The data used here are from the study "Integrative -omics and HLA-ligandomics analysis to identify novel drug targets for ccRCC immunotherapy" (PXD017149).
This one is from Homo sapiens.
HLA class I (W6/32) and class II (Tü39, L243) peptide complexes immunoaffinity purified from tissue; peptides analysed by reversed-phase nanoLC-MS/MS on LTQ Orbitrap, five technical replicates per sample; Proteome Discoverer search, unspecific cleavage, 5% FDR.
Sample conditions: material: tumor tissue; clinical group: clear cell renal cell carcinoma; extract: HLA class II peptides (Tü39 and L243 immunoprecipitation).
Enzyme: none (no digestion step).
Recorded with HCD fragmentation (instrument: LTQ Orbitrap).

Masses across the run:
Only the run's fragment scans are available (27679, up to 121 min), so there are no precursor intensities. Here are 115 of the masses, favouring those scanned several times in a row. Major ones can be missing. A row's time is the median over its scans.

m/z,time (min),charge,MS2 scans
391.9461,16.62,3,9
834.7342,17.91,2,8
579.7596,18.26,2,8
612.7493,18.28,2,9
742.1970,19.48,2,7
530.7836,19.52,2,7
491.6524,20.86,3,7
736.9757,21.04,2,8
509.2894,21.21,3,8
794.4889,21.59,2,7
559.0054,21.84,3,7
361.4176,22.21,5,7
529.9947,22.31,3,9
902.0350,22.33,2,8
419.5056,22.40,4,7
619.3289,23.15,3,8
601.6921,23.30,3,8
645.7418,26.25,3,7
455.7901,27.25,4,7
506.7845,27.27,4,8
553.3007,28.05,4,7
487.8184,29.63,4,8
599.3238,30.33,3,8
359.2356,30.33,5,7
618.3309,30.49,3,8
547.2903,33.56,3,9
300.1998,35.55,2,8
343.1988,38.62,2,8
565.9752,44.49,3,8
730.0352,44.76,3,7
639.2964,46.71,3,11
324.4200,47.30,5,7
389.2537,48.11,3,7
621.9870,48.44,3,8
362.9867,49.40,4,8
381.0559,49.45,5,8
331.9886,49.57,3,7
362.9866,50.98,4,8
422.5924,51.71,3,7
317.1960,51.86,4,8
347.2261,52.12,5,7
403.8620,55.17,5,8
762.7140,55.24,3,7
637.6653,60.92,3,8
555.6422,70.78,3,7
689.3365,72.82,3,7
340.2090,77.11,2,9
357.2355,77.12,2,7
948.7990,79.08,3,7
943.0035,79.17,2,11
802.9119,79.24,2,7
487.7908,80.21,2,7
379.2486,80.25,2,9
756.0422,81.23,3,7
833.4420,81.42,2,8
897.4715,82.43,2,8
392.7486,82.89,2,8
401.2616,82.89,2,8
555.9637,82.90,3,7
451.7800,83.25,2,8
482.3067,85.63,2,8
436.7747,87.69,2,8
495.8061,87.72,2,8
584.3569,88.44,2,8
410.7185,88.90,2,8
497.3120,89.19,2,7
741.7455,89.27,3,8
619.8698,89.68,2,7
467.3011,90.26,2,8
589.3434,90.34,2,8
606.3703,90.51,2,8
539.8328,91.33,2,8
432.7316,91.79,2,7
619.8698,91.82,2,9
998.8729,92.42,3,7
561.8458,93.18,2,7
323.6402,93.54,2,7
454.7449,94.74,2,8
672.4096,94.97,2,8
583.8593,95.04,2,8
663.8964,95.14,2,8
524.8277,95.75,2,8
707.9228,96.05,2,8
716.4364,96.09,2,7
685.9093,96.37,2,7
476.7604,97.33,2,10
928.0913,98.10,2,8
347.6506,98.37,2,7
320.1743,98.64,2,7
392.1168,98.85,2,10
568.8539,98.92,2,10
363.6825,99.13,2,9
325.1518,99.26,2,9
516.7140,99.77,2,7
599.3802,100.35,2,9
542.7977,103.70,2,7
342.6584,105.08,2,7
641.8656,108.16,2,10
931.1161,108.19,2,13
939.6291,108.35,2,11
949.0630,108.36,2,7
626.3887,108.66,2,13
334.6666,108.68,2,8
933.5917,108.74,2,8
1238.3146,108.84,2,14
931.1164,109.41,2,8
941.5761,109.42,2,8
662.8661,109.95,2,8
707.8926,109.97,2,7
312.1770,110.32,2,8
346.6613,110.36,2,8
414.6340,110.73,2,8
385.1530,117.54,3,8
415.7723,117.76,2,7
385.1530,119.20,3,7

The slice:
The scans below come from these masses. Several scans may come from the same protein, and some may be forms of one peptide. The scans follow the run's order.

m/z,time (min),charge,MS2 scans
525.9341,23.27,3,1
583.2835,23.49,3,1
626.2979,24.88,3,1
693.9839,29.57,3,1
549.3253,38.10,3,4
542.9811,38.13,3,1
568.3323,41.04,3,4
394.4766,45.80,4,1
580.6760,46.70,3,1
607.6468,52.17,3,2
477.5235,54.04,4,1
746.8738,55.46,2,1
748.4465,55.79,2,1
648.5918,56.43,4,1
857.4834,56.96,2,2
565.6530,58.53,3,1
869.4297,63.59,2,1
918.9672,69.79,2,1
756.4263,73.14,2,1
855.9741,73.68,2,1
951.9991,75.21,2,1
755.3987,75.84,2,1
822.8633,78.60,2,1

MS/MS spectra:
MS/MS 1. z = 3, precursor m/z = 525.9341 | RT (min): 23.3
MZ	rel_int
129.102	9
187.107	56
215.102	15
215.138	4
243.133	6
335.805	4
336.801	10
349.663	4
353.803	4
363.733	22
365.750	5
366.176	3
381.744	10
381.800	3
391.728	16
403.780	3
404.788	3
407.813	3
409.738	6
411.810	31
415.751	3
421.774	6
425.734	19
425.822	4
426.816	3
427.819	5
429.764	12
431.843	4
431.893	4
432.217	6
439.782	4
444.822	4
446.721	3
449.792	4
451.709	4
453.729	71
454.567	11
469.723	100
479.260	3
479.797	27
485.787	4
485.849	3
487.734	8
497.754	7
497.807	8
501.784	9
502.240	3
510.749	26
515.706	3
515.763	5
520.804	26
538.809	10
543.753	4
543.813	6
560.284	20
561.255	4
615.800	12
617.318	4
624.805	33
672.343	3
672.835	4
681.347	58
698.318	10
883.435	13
Best hit: DVIEVHGKHEERQ
Reliability: confident, 99%
Assigned peaks: y(11)^2 = 681.347, a(2) = 187.107, y(10)^2 = 624.805, y(8)^2 = 510.749, y(9)^2 = 560.284, b(2) = 215.102, y(7) = 883.435, y(10)-H2O^2 = 615.800, y(11)^3 = 454.567, y(5) = 698.318, y(3) = 432.217, y(4) = 561.255, y(11)-NH3^2 = 672.835, y(5)^2 = 349.663, y(8)-NH3^2 = 502.240, y(11)-H2O^2 = 672.343, int(EVH) = 366.176, int(IEVH) = 479.260

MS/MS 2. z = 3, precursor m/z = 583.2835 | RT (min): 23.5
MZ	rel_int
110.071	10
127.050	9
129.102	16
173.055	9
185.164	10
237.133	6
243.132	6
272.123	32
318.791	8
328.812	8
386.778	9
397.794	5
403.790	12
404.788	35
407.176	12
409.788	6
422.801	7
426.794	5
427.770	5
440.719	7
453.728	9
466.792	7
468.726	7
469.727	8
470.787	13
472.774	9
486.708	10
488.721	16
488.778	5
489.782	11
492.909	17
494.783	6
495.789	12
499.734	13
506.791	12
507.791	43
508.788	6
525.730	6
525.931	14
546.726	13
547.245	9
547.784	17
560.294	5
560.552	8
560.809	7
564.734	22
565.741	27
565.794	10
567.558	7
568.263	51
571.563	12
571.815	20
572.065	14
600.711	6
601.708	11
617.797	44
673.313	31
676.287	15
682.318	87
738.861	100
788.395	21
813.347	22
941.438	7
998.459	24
Best hit: GDVIEVHGKHEERQD
Reliability: confident, 99%
Assigned peaks: y(12)^2 = 738.861, y(11)^2 = 682.318, y(9)^2 = 568.263, y(10)^2 = 617.797, b(3) = 272.123, y(11)-H2O^2 = 673.313, y(8) = 998.459, y(6) = 813.347, y(13)^2 = 788.395, y(12)^3 = 492.909, y(5) = 676.287, y(13)^3 = 525.931, y(8)^2 = 499.734, y(6)^2 = 407.176, imm. H = 110.071, y(4) = 547.245, b(2) = 173.055, y(7) = 941.438, int(VH) = 237.133, int(IE) = 243.132

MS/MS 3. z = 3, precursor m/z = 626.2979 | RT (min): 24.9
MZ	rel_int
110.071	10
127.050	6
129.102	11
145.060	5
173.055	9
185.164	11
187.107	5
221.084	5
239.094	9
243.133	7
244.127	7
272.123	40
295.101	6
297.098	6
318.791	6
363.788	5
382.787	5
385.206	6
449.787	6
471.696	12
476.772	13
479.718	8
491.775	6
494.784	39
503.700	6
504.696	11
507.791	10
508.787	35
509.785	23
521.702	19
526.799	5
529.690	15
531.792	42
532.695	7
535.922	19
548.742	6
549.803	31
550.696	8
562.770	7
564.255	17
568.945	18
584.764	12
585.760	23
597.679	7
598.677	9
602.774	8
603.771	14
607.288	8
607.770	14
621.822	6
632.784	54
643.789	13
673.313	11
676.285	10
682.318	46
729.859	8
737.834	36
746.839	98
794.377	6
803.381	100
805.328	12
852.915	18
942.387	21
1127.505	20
Against scan 2, the neutral mass is about 129.04 Da heavier. Recurring here: that scan's b(2) and b(3). Shifted by that mass, divided by the ion's charge: that scan's y(4) to 676.285 (y(5) here), y(5) to 805.328 (y(6) here), y(6) to 942.387 (y(7) here), y(6)^2 to 471.696 (y(7)^2 here), y(8) to 1127.505 (y(9) here).
Best hit: GDVIEVHGKHEERQDE
Reliability: confident, 99%
Assigned peaks: y(13)^2 = 803.381, y(12)^2 = 746.839, y(10)^2 = 632.784, y(11)^2 = 682.318, b(3) = 272.123, y(12)-H2O^2 = 737.834, y(7) = 942.387, y(9) = 1127.505, y(13)^3 = 535.922, y(14)^2 = 852.915, y(14)^3 = 568.945, y(9)^2 = 564.255, y(7)^2 = 471.696, y(6) = 805.328, y(11)-H2O^2 = 673.313, y(5) = 676.285, imm. H = 110.071, b(2) = 173.055, y(15)^3 = 607.288, int(IE) = 243.133, a(3) = 244.127, y(13)-H2O^2 = 794.377, b(4) = 385.206, a(2) = 145.060

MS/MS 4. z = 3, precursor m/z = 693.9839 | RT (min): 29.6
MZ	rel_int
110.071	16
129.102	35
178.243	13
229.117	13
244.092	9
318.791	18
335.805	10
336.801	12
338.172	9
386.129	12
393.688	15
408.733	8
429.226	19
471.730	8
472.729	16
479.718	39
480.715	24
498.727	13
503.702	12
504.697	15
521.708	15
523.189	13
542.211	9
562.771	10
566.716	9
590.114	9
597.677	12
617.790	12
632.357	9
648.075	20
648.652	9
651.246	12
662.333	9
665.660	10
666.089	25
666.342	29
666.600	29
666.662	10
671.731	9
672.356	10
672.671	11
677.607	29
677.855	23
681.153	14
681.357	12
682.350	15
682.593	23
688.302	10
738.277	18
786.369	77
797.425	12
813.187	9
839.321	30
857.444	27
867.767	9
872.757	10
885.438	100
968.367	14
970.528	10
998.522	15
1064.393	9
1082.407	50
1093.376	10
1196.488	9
Best hit: VETRDGQVINETSQHHDD
Reliability: confident, 99%
Assigned peaks: b(8) = 885.438, b(7) = 786.369, y(9) = 1082.407, y(7) = 839.321, a(8) = 857.444, y(6) = 738.277, imm. H = 110.071, b(7)^2 = 393.688, b(9) = 998.522, y(8) = 968.367, b(2) = 229.117, y(4) = 523.189, y(3) = 386.129, y(5) = 651.246, precursor-NH3^3 = 688.302, a(9) = 970.528, y(9)-H2O = 1064.393

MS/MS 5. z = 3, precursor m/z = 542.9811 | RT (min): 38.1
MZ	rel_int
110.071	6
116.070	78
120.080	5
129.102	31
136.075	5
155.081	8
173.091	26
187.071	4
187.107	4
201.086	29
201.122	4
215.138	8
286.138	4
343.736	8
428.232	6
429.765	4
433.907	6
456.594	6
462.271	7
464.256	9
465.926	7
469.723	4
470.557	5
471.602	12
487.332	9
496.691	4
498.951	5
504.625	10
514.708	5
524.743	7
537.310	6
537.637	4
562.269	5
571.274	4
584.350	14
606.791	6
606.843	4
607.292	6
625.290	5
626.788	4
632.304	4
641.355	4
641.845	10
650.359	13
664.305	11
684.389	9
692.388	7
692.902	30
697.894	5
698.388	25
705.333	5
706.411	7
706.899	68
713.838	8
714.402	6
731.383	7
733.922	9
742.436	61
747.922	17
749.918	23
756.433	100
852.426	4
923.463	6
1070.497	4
Best hit: KAVRVSTEANRSIVP
Reliability: confident, 99%
Assigned peaks: y(7) = 756.433, y(1) = 116.070, b(13)^2 = 706.899, b(13)-NH3^2 = 698.388, y(14)^2 = 749.918, b(14)-NH3^2 = 747.922, b(12)^2 = 650.359, b(12)-NH3^2 = 641.845, y(2) = 215.138, y(13)^2 = 714.402, b(13)-H2O^2 = 697.894, int(SI) = 201.122, b(11)^2 = 606.843, b(12)-H2O^2 = 641.355, int(VS) = 187.107
Looks chimeric with: AEVDAAM[Oxidation]AARPHSIDG (3+), giving b(2) = 201.086, y(6) = 625.290, y(8) = 852.426, y(9) = 923.463, y(10) = 1070.497

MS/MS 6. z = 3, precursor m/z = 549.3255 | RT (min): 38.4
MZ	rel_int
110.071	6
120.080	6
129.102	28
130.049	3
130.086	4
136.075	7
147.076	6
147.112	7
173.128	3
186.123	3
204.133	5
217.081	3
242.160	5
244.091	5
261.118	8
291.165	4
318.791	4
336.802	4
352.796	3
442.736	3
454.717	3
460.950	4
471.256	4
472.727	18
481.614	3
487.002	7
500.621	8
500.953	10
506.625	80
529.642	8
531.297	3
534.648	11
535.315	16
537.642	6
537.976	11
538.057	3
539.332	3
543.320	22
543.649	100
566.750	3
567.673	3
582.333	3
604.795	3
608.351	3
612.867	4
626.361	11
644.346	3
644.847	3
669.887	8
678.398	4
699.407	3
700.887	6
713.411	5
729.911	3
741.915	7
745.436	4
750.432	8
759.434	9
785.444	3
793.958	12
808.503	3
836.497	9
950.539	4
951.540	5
Best hit: RIGRLVTRAAFNSGK
Reliability: probable, 90%
Assigned peaks: precursor-NH3^3 = 543.649, y(1)-H2O = 129.102, precursor-H2O^3 = 543.320, b(12)-NH3^2 = 669.887, b(14)^2 = 750.432, b(14)-NH3^2 = 741.915, y(1) = 147.112, imm. F = 120.080, y(2) = 204.133, b(13)-NH3^2 = 713.411, b(4)^2 = 242.160, y(3) = 291.165, b(12)^2 = 678.398, y(14)^2 = 745.436, y(1)-NH3 = 130.086, b(11)-NH3^2 = 612.867, y(2)-H2O = 186.123, y(11)^2 = 582.333, b(10)-NH3^2 = 539.332

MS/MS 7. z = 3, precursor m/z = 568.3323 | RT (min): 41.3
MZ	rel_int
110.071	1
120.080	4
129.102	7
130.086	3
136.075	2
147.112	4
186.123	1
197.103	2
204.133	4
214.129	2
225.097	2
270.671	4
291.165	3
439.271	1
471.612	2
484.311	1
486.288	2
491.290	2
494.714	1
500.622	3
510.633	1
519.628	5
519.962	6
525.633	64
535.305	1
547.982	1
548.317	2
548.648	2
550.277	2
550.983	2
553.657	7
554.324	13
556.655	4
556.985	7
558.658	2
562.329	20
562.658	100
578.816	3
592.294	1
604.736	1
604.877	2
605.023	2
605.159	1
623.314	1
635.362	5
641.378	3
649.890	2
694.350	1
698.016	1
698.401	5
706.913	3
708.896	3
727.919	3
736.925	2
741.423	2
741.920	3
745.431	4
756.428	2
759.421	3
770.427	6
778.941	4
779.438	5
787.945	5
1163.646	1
Relative to scan 6, this peptide measures about 57.02 Da heavier. Recurring here: that scan's y(1), y(2), y(3) and y(14)^2. Moved by the same mass, divided by the ion's charge: scan 6's b(4)^2 to 270.671 (b(5)^2 here), b(12)^2 to 706.913 (b(13)^2 here), b(14)^2 to 778.941 (b(15)^2 here).
Best hit: GRIGRLVTRAAFNSGK
Reliability: confident, 99%
Assigned peaks: precursor-NH3^3 = 562.658, precursor-H2O^3 = 562.329, y(1)-H2O = 129.102, b(15)-NH3^2 = 770.427, b(15)^2+i = 779.438, b(13)-NH3^2 = 698.401, y(14)^2 = 745.431, b(15)^2 = 778.941, y(2) = 204.133, y(1) = 147.112, b(5)^2 = 270.671, imm. F = 120.080, b(14)-NH3^2 = 741.920, b(12)-NH3^2 = 641.378, b(13)^2 = 706.913, y(3) = 291.165, y(1)-NH3 = 130.086, b(2)-NH3 = 197.103, b(14)-H2O^2 = 741.423, y(14)-NH3^2 = 736.925, b(2) = 214.129, b(12)^2 = 649.890, y(7) = 694.350, y(11) = 1163.646, y(6) = 623.314, y(2)-H2O = 186.123

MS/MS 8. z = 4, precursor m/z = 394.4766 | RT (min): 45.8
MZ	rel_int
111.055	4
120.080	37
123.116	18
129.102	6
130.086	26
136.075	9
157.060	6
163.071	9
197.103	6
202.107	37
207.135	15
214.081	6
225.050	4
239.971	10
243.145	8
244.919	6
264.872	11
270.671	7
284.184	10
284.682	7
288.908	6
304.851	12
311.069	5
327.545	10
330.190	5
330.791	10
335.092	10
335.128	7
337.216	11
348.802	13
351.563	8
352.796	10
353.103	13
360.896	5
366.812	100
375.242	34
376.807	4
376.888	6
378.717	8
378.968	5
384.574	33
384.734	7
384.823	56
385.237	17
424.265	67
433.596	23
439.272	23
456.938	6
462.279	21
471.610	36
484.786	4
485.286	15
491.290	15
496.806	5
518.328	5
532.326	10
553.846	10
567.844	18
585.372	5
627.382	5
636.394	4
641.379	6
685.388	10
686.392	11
Best hit: GRIGRLVTRAAFNSG
Reliability: probable, 90%
Assigned peaks: imm. F = 120.080, b(13)^3 = 471.610, b(11)^3 = 384.574, b(12)^3 = 433.596, b(11)-NH3^2 = 567.844, b(9)^3 = 337.216, b(10)-NH3^2 = 532.326, y(2) = 163.071, b(5)^2 = 270.671, b(12)-NH3^2 = 641.379, b(2)-NH3 = 197.103, b(10)^3 = 360.896, b(9)-NH3^2 = 496.806, b(6)-NH3 = 636.394

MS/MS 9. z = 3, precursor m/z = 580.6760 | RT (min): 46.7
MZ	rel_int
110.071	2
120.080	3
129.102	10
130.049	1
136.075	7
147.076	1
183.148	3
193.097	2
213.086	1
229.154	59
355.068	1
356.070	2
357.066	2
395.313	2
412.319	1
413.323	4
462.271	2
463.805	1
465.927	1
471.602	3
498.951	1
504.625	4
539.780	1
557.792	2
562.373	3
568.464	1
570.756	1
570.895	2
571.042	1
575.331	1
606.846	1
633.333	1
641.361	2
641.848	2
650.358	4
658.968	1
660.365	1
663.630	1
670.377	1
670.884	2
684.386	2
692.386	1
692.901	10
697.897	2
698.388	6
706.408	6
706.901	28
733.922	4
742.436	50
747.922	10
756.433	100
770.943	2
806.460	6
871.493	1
Relative to scan 5, the neutral mass is about 113.08 Da heavier. Recurring here: that scan's b(11)^2, b(12)^2 and b(13)^2. Shifted by that mass, divided by the ion's charge: scan 5's y(1) to 229.154 (y(2) here), y(13)^2 to 770.943 (y(14)^2 here), y(14)^2 to 806.460 (y(15)^2 here).
Best hit: KAVRVSTEANRSIVPI
Reliability: probable, 90%
Assigned peaks: b(14)^2 = 756.433, y(2) = 229.154, b(13)^2 = 706.901, b(14)-NH3^2 = 747.922, b(13)-NH3^2 = 698.388, y(15)^2 = 806.460, b(12)^2 = 650.358, b(12)-NH3^2 = 641.848, b(13)-H2O^2 = 697.897, y(14)^2 = 770.943, b(11)^2 = 606.846, b(8) = 871.493

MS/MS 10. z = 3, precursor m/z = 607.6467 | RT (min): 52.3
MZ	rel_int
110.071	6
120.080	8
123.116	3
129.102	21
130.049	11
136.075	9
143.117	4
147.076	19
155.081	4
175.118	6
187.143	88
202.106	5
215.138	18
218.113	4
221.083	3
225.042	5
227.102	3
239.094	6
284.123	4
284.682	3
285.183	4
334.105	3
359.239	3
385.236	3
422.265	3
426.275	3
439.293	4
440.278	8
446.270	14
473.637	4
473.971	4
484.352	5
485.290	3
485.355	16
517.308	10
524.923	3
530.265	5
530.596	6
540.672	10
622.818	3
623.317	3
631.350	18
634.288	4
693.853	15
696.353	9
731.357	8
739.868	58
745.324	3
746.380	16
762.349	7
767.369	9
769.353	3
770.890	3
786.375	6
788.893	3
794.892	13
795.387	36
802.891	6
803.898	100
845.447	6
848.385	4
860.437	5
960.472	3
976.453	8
Best hit: TLQSFRQDVDNASLAR
Reliability: confident, 99%
Assigned peaks: y(14)^2 = 803.898, a(2) = 187.143, y(13)^2 = 739.868, y(14)-NH3^2 = 795.387, b(2) = 215.138, y(6) = 631.350, y(7) = 746.380, y(4) = 446.270, y(14)-H2O^2 = 794.892, y(5) = 517.308, y(12)^2 = 696.353, y(13)-NH3^2 = 731.357, imm. F = 120.080, y(1) = 175.118, y(8) = 845.447, y(15)^2 = 860.437, y(11)^2+i = 623.317, y(11)^2 = 622.818, y(3) = 359.239, y(9) = 960.472

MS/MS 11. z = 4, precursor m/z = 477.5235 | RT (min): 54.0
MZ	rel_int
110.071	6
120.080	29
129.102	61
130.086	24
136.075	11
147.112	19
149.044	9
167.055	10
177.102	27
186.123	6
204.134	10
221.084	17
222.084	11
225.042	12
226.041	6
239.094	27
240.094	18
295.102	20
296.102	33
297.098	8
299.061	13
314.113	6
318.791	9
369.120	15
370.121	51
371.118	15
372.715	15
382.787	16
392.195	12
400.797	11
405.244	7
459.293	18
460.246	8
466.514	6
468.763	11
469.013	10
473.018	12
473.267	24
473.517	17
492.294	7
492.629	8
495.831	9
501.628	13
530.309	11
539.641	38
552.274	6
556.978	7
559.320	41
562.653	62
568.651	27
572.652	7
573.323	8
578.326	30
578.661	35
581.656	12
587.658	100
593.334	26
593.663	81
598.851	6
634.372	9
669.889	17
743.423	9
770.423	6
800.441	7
Against scan 7, this peptide measures about 204.09 Da heavier. Shared peaks include scan 7's y(1) and y(2). Moved by the same mass, divided by the ion's charge: scan 7's b(5)^2 to 372.715 (b(7)^2 here).
Best hit: GFGRIGRLVTRAAFNSGK
Reliability: probable, 90%
Assigned peaks: b(17)^3 = 587.658, y(1)-H2O = 129.102, b(15)^3 = 539.641, imm. F = 120.080, a(2) = 177.102, b(16)^3 = 568.651, precursor-NH3^4 = 473.267, y(1)-NH3 = 130.086, y(1) = 147.112, precursor-NH3^4+i = 473.517, b(13)-NH3^2 = 669.889, b(7)^2 = 372.715, b(14)^3 = 501.628, precursor-H2O^4 = 473.018, y(2) = 204.134, b(12)-NH3^2 = 634.372, b(14)-NH3^2 = 743.423, y(11)-H2O^2 = 573.323, b(11)^3 = 405.244, b(15)-NH3^2 = 800.441, y(5) = 552.274, b(11)-NH3^2 = 598.851, y(2)-H2O = 186.123

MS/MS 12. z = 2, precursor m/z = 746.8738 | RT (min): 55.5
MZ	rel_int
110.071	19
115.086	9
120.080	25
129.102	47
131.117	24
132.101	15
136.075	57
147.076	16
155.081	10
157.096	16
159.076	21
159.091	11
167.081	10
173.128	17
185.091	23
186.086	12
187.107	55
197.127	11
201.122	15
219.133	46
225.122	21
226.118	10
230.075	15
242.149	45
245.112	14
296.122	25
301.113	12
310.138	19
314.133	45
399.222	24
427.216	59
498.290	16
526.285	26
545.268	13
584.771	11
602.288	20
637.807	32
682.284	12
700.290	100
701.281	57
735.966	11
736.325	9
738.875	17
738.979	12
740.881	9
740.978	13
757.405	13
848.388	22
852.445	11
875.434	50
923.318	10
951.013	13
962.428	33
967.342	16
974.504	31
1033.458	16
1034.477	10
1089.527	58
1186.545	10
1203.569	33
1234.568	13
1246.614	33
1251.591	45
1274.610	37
Best hit: LQSFRQDVDNASL
Reliability: confident, 99%
Assigned peaks: b(9) = 1089.527, b(7) = 875.434, y(2) = 219.133, b(2) = 242.149, y(11) = 1251.591, b(11) = 1274.610, a(11) = 1246.614, b(10) = 1203.569, b(11)^2 = 637.807, b(8) = 974.504, imm. F = 120.080, b(2)-NH3 = 225.122, b(10)^2 = 602.288, y(2)-H2O = 201.122, y(1) = 132.101, b(9)^2 = 545.268, y(11)-NH3 = 1234.568, int(DNA) = 301.113, b(10)-NH3 = 1186.545

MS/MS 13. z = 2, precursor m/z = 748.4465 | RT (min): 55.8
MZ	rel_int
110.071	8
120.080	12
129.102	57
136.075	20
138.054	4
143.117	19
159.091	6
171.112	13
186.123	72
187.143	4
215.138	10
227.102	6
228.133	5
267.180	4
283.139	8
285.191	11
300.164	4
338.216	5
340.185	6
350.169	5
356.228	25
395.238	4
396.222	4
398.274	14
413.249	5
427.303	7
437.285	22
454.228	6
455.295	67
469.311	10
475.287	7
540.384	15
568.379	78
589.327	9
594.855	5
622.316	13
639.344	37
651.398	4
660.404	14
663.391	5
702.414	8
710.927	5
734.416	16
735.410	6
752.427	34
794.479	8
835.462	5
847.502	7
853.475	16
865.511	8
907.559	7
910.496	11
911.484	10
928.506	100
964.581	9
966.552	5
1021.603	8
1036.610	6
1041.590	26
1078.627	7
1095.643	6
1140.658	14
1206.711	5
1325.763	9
Best hit: AVGKVIPELNGKLTG
Reliability: confident, 99%
Assigned peaks: y(9) = 928.506, b(6) = 568.379, int(GK) = 186.123, b(5) = 455.295, int(PELNGK) = 639.344, y(10) = 1041.590, b(4) = 356.228, b(5)-H2O = 437.285, a(2) = 143.117, a(6) = 540.384, int(GKVI) = 398.274, y(11) = 1140.658, b(13)^2 = 660.404, b(2) = 171.112, int(VGK) = 285.191, y(9)-H2O = 910.496, y(9)-NH3 = 911.484, int(LT) = 215.138, y(6) = 589.327, y(13) = 1325.763, b(8) = 794.479, b(10) = 1021.603, y(7) = 702.414, y(5) = 475.287, b(11) = 1078.627, b(9) = 907.559, a(5) = 427.303, int(PE) = 227.102, int(PELN) = 454.228, int(IPE) = 340.185, int(LNGK) = 413.249, b(4)-H2O = 338.216, b(12)-H2O^2 = 594.855, y(13)^2 = 663.391, b(14)^2 = 710.927, b(3) = 228.133, b(12) = 1206.711, int(NGK) = 300.164, b(13)-H2O^2 = 651.398, int(LT-CO) = 187.143

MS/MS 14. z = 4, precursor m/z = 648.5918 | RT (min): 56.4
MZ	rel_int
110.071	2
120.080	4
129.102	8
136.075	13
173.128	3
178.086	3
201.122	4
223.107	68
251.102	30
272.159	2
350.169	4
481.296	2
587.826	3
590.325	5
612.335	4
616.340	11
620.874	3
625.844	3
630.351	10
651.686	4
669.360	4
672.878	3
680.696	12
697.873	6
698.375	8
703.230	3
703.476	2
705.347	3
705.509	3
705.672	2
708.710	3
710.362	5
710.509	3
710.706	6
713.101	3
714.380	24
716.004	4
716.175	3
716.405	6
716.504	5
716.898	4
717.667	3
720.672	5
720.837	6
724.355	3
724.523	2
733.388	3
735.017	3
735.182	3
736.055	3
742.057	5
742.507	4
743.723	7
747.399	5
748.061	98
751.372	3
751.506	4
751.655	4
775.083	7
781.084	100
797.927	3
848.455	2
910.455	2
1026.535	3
Best hit: SYVTTSTRTYSLGSALRPSTSRSL
Reliability: confident, 99%
Assigned peaks: y(22)^3 = 781.084, y(21)^3 = 748.061, a(2) = 223.107, b(2) = 251.102, y(20)^3 = 714.380, imm. Y = 136.075, y(19)^3 = 680.696, y(12)^2 = 616.340, y(7) = 747.399, y(2)-H2O = 201.122, b(3) = 350.169, y(18)^3 = 651.686, y(15)^2 = 797.927, y(11)^2 = 587.826, y(13)^2 = 672.878, y(16)^2 = 848.455, int(SAL) = 272.159

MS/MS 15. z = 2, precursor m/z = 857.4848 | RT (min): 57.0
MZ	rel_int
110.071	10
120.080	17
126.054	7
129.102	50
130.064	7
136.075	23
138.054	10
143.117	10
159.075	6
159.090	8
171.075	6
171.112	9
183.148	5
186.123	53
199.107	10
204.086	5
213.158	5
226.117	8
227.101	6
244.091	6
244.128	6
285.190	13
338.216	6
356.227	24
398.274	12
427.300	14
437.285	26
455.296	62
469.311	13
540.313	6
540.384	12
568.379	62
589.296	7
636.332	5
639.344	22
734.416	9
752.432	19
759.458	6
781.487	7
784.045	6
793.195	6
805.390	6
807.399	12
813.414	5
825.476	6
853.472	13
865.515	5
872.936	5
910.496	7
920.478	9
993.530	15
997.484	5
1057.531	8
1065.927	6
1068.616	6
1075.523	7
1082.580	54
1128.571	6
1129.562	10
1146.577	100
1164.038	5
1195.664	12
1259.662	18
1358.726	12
Against scan 13, the neutral mass is about 218.08 Da heavier. Recurring here: that scan's b(2), b(4), b(5) and b(6). Shifted by that mass: scan 13's y(6) to 807.399 (y(8) here), y(7) to 920.478 (y(9) here), y(9) to 1146.577 (y(11) here), y(10) to 1259.662 (y(12) here), y(11) to 1358.726 (y(13) here).
Best hit: AVGKVIPELNGKLTGM[Oxidation]A
Reliability: probable, 90%
Assigned peaks: y(11) = 1146.577, b(5) = 455.296, b(6) = 568.379, y(11)-CH4SO = 1082.580, b(5)-H2O = 437.285, b(4) = 356.227, int(PELNGK) = 639.344, y(12) = 1259.662, a(5) = 427.300, int(VGK) = 285.190, y(13) = 1358.726, a(6) = 540.384, y(12)-CH4SO = 1195.664, y(8) = 807.399, int(GKVI) = 398.274, a(2) = 143.117, b(2) = 171.112, y(9) = 920.478, precursor-CH4SO^2 = 825.476, b(4)-H2O = 338.216, y(11)-H2O = 1128.571, y(6) = 636.332

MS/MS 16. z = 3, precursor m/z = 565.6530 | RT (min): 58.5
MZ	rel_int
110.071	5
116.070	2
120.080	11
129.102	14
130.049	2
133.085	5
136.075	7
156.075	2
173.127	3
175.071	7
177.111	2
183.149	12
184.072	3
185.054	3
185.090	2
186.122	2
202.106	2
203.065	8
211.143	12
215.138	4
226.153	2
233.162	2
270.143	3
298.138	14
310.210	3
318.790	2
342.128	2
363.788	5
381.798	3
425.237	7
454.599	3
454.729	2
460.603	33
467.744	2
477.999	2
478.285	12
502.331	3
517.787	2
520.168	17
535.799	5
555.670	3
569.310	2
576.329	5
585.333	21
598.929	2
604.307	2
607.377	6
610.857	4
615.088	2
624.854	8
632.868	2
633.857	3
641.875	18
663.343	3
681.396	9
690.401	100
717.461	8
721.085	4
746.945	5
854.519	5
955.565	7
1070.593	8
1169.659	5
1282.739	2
Best hit: DSLPLVDTHSKRTLL
Reliability: confident, 99%
Assigned peaks: y(12)^2 = 690.401, y(12)^3 = 460.603, y(10)^2 = 585.333, y(11)^2 = 641.875, b(3)-H2O = 298.138, int(LP) = 211.143, y(8)^2 = 478.285, int(LP-CO) = 183.149, y(12)-H2O^2 = 681.396, y(6) = 717.461, b(2) = 203.065, y(9) = 1070.593, y(8) = 955.565, int(PLVD) = 425.237, a(2) = 175.071, y(7) = 854.519, y(13)^2 = 746.945, y(9)^2 = 535.799, y(10)-H2O^2 = 576.329, imm. H = 110.071, y(10) = 1169.659, int(TL) = 215.138, b(2)-H2O = 185.054, int(PLV) = 310.210, y(4) = 502.331, int(PLVDTH) = 663.343, y(11)-H2O^2 = 632.868, y(11) = 1282.739

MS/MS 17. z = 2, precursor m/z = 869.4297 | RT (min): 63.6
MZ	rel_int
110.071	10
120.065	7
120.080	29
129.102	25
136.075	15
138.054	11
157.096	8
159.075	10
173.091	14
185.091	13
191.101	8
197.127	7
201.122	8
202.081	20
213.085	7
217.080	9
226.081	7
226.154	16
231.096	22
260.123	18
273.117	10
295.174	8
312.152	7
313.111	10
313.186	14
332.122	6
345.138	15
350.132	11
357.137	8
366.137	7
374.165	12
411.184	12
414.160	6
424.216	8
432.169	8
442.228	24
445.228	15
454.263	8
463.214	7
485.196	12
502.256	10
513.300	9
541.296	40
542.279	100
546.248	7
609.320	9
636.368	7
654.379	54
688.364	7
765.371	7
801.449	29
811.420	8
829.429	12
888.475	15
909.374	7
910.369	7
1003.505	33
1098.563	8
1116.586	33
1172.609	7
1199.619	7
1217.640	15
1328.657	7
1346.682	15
Best hit: SPKEVIFSDITENSAT
Reliability: confident, 99%
Assigned peaks: b(6) = 654.379, b(5) = 541.296, b(10) = 1116.586, b(9) = 1003.505, b(7) = 801.449, imm. F = 120.080, b(4) = 442.228, int(TE) = 231.096, int(NS) = 202.081, y(3)-H2O = 260.123, int(PK) = 226.154, b(11) = 1217.640, b(12) = 1346.682, b(8) = 888.475, int(TEN) = 345.138, y(2)-H2O = 173.091, b(3) = 313.186, b(2) = 185.091, y(4)-H2O = 374.165, int(FSD) = 350.132, int(NSA) = 273.117, int(SA) = 159.075, b(9)^2 = 502.256, b(11)^2 = 609.320, a(5) = 513.300, y(2) = 191.101, b(4)-H2O = 424.216, int(TENS) = 432.169, int(PKEV) = 454.263, a(2) = 157.096, b(3)-H2O = 295.174, int(TE-H2O) = 213.085, b(11)-H2O = 1199.619, b(14)-H2O^2 = 765.371, y(1) = 120.065, b(12)-H2O = 1328.657, b(6)-H2O = 636.368, int(IFSD) = 463.214, int(FSD-H2O) = 332.122

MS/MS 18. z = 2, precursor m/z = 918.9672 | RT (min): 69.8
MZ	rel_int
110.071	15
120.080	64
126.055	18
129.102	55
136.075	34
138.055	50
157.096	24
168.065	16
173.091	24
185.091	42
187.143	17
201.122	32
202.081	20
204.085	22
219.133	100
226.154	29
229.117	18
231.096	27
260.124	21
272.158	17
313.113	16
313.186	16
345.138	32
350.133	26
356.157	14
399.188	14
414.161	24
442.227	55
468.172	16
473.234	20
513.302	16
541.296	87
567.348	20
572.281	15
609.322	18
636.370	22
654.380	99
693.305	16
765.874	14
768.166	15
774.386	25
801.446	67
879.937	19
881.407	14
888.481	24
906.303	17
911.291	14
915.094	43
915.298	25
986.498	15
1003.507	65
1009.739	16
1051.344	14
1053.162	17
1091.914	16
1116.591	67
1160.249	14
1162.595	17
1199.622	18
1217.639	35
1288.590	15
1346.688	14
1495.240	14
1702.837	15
Compared with scan 17, the neutral mass is about 99.08 Da heavier. Recurring here: that scan's b(6), b(7), b(8), b(9), b(10), b(11), b(11)^2 and b(12). Moved by the same mass: that scan's y(1) to 219.133 (y(2) here).
Best hit: SPKEVIFSDITENSATV
Reliability: confident, 99%
Assigned peaks: y(2) = 219.133, b(6) = 654.380, b(5) = 541.296, b(10) = 1116.591, b(7) = 801.446, b(9) = 1003.507, imm. F = 120.080, b(4) = 442.227, b(2) = 185.091, b(11) = 1217.639, y(2)-H2O = 201.122, int(TEN) = 345.138, int(PK) = 226.154, int(TE) = 231.096, int(FSD) = 350.133, b(14)^2 = 774.386, int(AT) = 173.091, a(2) = 157.096, b(8) = 888.481, b(6)-H2O = 636.370, int(SAT) = 260.124, int(NS) = 202.081, int(PKEVI) = 567.348, y(5)-H2O = 473.234, b(11)-H2O = 1199.622, int(EV) = 229.117, b(11)^2 = 609.322, y(3)-H2O = 272.158, b(3) = 313.186, a(5) = 513.302, b(12) = 1346.688, b(14)-NH3^2 = 765.874

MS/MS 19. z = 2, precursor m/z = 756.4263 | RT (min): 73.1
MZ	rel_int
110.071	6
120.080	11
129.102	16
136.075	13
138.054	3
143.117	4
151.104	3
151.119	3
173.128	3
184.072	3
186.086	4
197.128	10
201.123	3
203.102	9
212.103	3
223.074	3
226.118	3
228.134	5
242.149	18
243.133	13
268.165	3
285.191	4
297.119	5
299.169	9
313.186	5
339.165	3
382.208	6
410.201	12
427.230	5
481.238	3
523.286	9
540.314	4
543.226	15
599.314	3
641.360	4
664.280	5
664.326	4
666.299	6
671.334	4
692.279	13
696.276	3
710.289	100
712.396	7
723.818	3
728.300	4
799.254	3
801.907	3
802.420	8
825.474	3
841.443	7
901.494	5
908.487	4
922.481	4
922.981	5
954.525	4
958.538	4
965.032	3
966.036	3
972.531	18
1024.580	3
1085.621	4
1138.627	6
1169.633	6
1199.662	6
Best hit: GALANIAVDKANLEI
Reliability: confident, 99%
Assigned peaks: b(3) = 242.149, y(9) = 972.531, y(2)-H2O = 243.133, b(5)-NH3 = 410.201, int(LAN) = 299.169, b(6)-NH3 = 523.286, y(7) = 802.420, y(11) = 1199.662, b(12) = 1138.627, y(8) = 901.494, b(4) = 313.186, b(5) = 427.230, b(6) = 540.314, y(9)-H2O = 954.525, y(10) = 1085.621, a(4) = 285.191, b(11) = 1024.580

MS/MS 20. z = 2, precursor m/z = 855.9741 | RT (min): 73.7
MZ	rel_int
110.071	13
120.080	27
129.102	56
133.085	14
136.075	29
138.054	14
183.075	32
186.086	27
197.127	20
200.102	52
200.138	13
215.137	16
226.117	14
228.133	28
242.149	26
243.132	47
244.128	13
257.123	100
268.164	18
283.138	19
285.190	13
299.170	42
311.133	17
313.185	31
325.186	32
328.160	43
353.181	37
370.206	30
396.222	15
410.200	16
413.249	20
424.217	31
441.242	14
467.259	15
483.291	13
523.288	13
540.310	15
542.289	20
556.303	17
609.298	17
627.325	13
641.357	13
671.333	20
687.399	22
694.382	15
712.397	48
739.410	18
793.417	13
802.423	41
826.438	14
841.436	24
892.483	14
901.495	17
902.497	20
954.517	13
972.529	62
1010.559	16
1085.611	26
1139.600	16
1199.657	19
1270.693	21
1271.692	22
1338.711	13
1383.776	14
Compared with scan 19, this peptide measures about 199.10 Da heavier. The peaks in common include scan 19's y(7), y(8), y(9), y(10) and y(11). Moved by the same mass: that scan's b(3) to 441.242 (b(5) here), b(6) to 739.410 (b(8) here).
Best hit: AQGALANIAVDKANLEI
Reliability: confident, 99%
Assigned peaks: b(3) = 257.123, y(9) = 972.529, b(2) = 200.102, y(2)-H2O = 243.132, b(4) = 328.160, int(LAN) = 299.170, y(7) = 802.423, b(2)-NH3 = 183.075, int(GALA) = 313.185, b(5)-NH3 = 424.217, int(QGAL) = 370.206, int(NI) = 228.133, int(QG) = 186.086, int(GAL) = 242.149, y(10) = 1085.611, y(6) = 687.399, y(12)+i = 1271.692, y(12) = 1270.693, a(5) = 413.249, y(11) = 1199.657, b(8) = 739.410, y(8) = 901.495, b(4)-NH3 = 311.133, b(7)-NH3 = 609.298, b(10)-NH3 = 892.483, b(5) = 441.242, y(13) = 1383.776, y(9)-H2O = 954.517, int(KA) = 200.138, int(DK) = 244.128, b(9)-NH3 = 793.417

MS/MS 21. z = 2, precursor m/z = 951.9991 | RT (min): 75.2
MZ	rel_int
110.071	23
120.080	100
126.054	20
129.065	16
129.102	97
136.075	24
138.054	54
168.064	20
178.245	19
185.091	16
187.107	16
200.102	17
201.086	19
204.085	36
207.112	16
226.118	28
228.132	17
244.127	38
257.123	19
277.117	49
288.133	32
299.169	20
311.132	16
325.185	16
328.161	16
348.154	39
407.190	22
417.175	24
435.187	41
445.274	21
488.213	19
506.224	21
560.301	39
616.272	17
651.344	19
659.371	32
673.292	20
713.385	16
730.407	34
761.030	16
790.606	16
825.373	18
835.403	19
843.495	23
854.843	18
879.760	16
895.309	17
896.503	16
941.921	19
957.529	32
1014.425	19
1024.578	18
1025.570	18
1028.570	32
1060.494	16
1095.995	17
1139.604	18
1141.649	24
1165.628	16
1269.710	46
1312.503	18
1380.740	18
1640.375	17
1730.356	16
Best hit: ASFEAQGALANIAVDKANL
Reliability: confident, 99%
Assigned peaks: imm. F = 120.080, y(13) = 1269.710, b(4) = 435.187, y(5) = 560.301, int(FEA) = 348.154, y(7) = 730.407, b(3)-H2O = 288.133, y(9) = 957.529, y(6) = 659.371, y(10) = 1028.570, b(4)-H2O = 417.175, y(11) = 1141.649, y(8) = 843.495, a(4) = 407.190, y(4) = 445.274, b(5) = 506.224, y(3)-H2O = 299.169, b(7)-H2O = 673.292, b(5)-H2O = 488.213, int(AQG) = 257.123, y(14)-NH3 = 1380.740, y(2)-H2O = 228.132, b(6)-H2O = 616.272, y(7)-NH3 = 713.385, b(11) = 1060.494, int(AQGA) = 328.161

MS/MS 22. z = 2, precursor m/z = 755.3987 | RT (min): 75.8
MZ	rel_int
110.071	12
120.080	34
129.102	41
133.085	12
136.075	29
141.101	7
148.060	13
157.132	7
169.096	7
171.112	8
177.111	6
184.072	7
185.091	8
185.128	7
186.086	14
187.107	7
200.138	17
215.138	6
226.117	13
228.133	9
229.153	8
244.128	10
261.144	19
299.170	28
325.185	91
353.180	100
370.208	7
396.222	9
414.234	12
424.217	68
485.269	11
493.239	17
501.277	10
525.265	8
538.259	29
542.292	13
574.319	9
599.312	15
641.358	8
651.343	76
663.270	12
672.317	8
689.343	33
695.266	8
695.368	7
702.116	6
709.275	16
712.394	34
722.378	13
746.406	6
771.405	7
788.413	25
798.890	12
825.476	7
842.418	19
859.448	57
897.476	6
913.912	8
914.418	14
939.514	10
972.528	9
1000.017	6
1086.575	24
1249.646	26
Best hit: [Gln->pyro-Glu]-QGALANIAVDKANLE
Reliability: confident, 99%
Assigned peaks: b(4) = 353.180, a(4) = 325.185, b(7) = 651.343, b(5) = 424.217, y(8) = 859.448, y(6) = 689.343, b(6) = 538.259, int(LAN) = 299.170, b(13) = 1249.646, y(7) = 788.413, y(10) = 1086.575, y(2) = 261.144, y(8)-NH3 = 842.418, int(KA) = 200.138, int(AN) = 186.086, y(1) = 148.060, b(8) = 722.378, int(AVDK) = 414.234, int(DK) = 244.128, y(5) = 574.319, y(9) = 972.528, a(5) = 396.222, int(NI) = 228.133, int(AV) = 171.112, y(6)-NH3 = 672.317, int(ALAN) = 370.208, int(AL-CO) = 157.132, int(AL) = 185.128

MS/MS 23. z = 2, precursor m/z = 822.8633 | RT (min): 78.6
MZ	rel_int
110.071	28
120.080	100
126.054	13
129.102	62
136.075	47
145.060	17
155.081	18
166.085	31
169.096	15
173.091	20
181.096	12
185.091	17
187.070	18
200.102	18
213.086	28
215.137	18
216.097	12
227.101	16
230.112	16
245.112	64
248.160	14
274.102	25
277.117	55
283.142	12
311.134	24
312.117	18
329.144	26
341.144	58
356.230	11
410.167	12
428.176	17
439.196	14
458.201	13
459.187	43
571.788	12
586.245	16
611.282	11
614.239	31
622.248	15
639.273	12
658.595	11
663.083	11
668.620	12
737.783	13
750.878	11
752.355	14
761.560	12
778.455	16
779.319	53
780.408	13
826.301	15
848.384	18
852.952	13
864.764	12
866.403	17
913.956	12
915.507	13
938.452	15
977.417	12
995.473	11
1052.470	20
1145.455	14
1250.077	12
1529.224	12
Best hit: QAEFYLNPDQSGEF
Reliability: probable, 90%
Assigned peaks: imm. F = 120.080, int(PDQ) = 341.144, y(2)-H2O = 277.117, y(7) = 779.319, imm. Y = 136.075, b(4)-NH3 = 459.187, int(PDQSGE) = 614.239, y(1) = 166.085, b(3) = 329.144, int(SGE) = 274.102, b(3)-H2O = 311.134, b(3)-NH3 = 312.117, b(2) = 200.102, b(7)-H2O = 848.384, int(PDQS) = 428.176, b(7) = 866.403, b(5)-NH3 = 622.248, b(6) = 752.355, b(4)-H2O = 458.201, b(5) = 639.273, a(5) = 611.282

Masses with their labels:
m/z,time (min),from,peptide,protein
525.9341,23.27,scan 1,DVIEVHGKHEERQ,CRYAB
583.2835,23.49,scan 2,GDVIEVHGKHEERQD,CRYAB
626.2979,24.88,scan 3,GDVIEVHGKHEERQDE,CRYAB
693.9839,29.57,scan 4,VETRDGQVINETSQHHDD,VIM
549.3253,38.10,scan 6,RIGRLVTRAAFNSGK,GAPDH
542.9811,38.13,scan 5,KAVRVSTEANRSIVP,RP2
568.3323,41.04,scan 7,GRIGRLVTRAAFNSGK,GAPDH
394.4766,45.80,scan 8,GRIGRLVTRAAFNSG,GAPDH
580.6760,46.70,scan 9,KAVRVSTEANRSIVPI,RP2
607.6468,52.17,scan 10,TLQSFRQDVDNASLAR,VIM
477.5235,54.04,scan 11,GFGRIGRLVTRAAFNSGK,GAPDH
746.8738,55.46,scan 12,LQSFRQDVDNASL,VIM
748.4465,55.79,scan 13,AVGKVIPELNGKLTG,GAPDH
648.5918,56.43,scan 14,SYVTTSTRTYSLGSALRPSTSRSL,VIM
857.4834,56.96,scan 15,AVGKVIPELNGKLTGM[Oxidation]A,GAPDH
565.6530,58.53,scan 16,DSLPLVDTHSKRTLL,VIM
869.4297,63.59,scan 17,SPKEVIFSDITENSAT,TNC
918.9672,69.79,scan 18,SPKEVIFSDITENSATV,TNC
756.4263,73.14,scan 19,GALANIAVDKANLEI,HLA-DRA
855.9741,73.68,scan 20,AQGALANIAVDKANLEI,HLA-DRA
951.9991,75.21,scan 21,ASFEAQGALANIAVDKANL,HLA-DRA
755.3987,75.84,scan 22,[Gln->pyro-Glu]-QGALANIAVDKANLE,HLA-DRA
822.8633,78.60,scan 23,QAEFYLNPDQSGEF,HLA-DRA

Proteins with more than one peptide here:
- Scans 1, 2 and 3: 3 peptides of Alpha-crystallin B chain (CRYAB, P02511). These scans cover residues 95-110 of its 175 residues.
- Scans 4, 10, 12, 14 and 16: 5 peptides of Vimentin (VIM, P08670). These scans cover residues 29-52, 202-217, 429-443 and 447-464 of its 466 residues.
- Scans 5 and 9: 2 peptides of Protein XRP2 (RP2, O75695). These scans cover residues 208-223 of its 350 residues.
- Scans 6, 7, 8, 11, 13 and 15: 6 peptides of Glyceraldehyde-3-phosphate dehydrogenase (GAPDH, P04406). These scans cover residues 10-27 and 216-232 of its 335 residues.
- Scans 17 and 18: 2 peptides of Tenascin (TNC, P24821). These scans cover residues 1712-1728 of its 2201 residues.
- Scans 19, 20, 21, 22 and 23: 5 peptides of HLA class II histocompatibility antigen, DR alpha chain (HLA-DRA, P01903). These scans cover residues 34-47 and 77-97 of its 254 residues.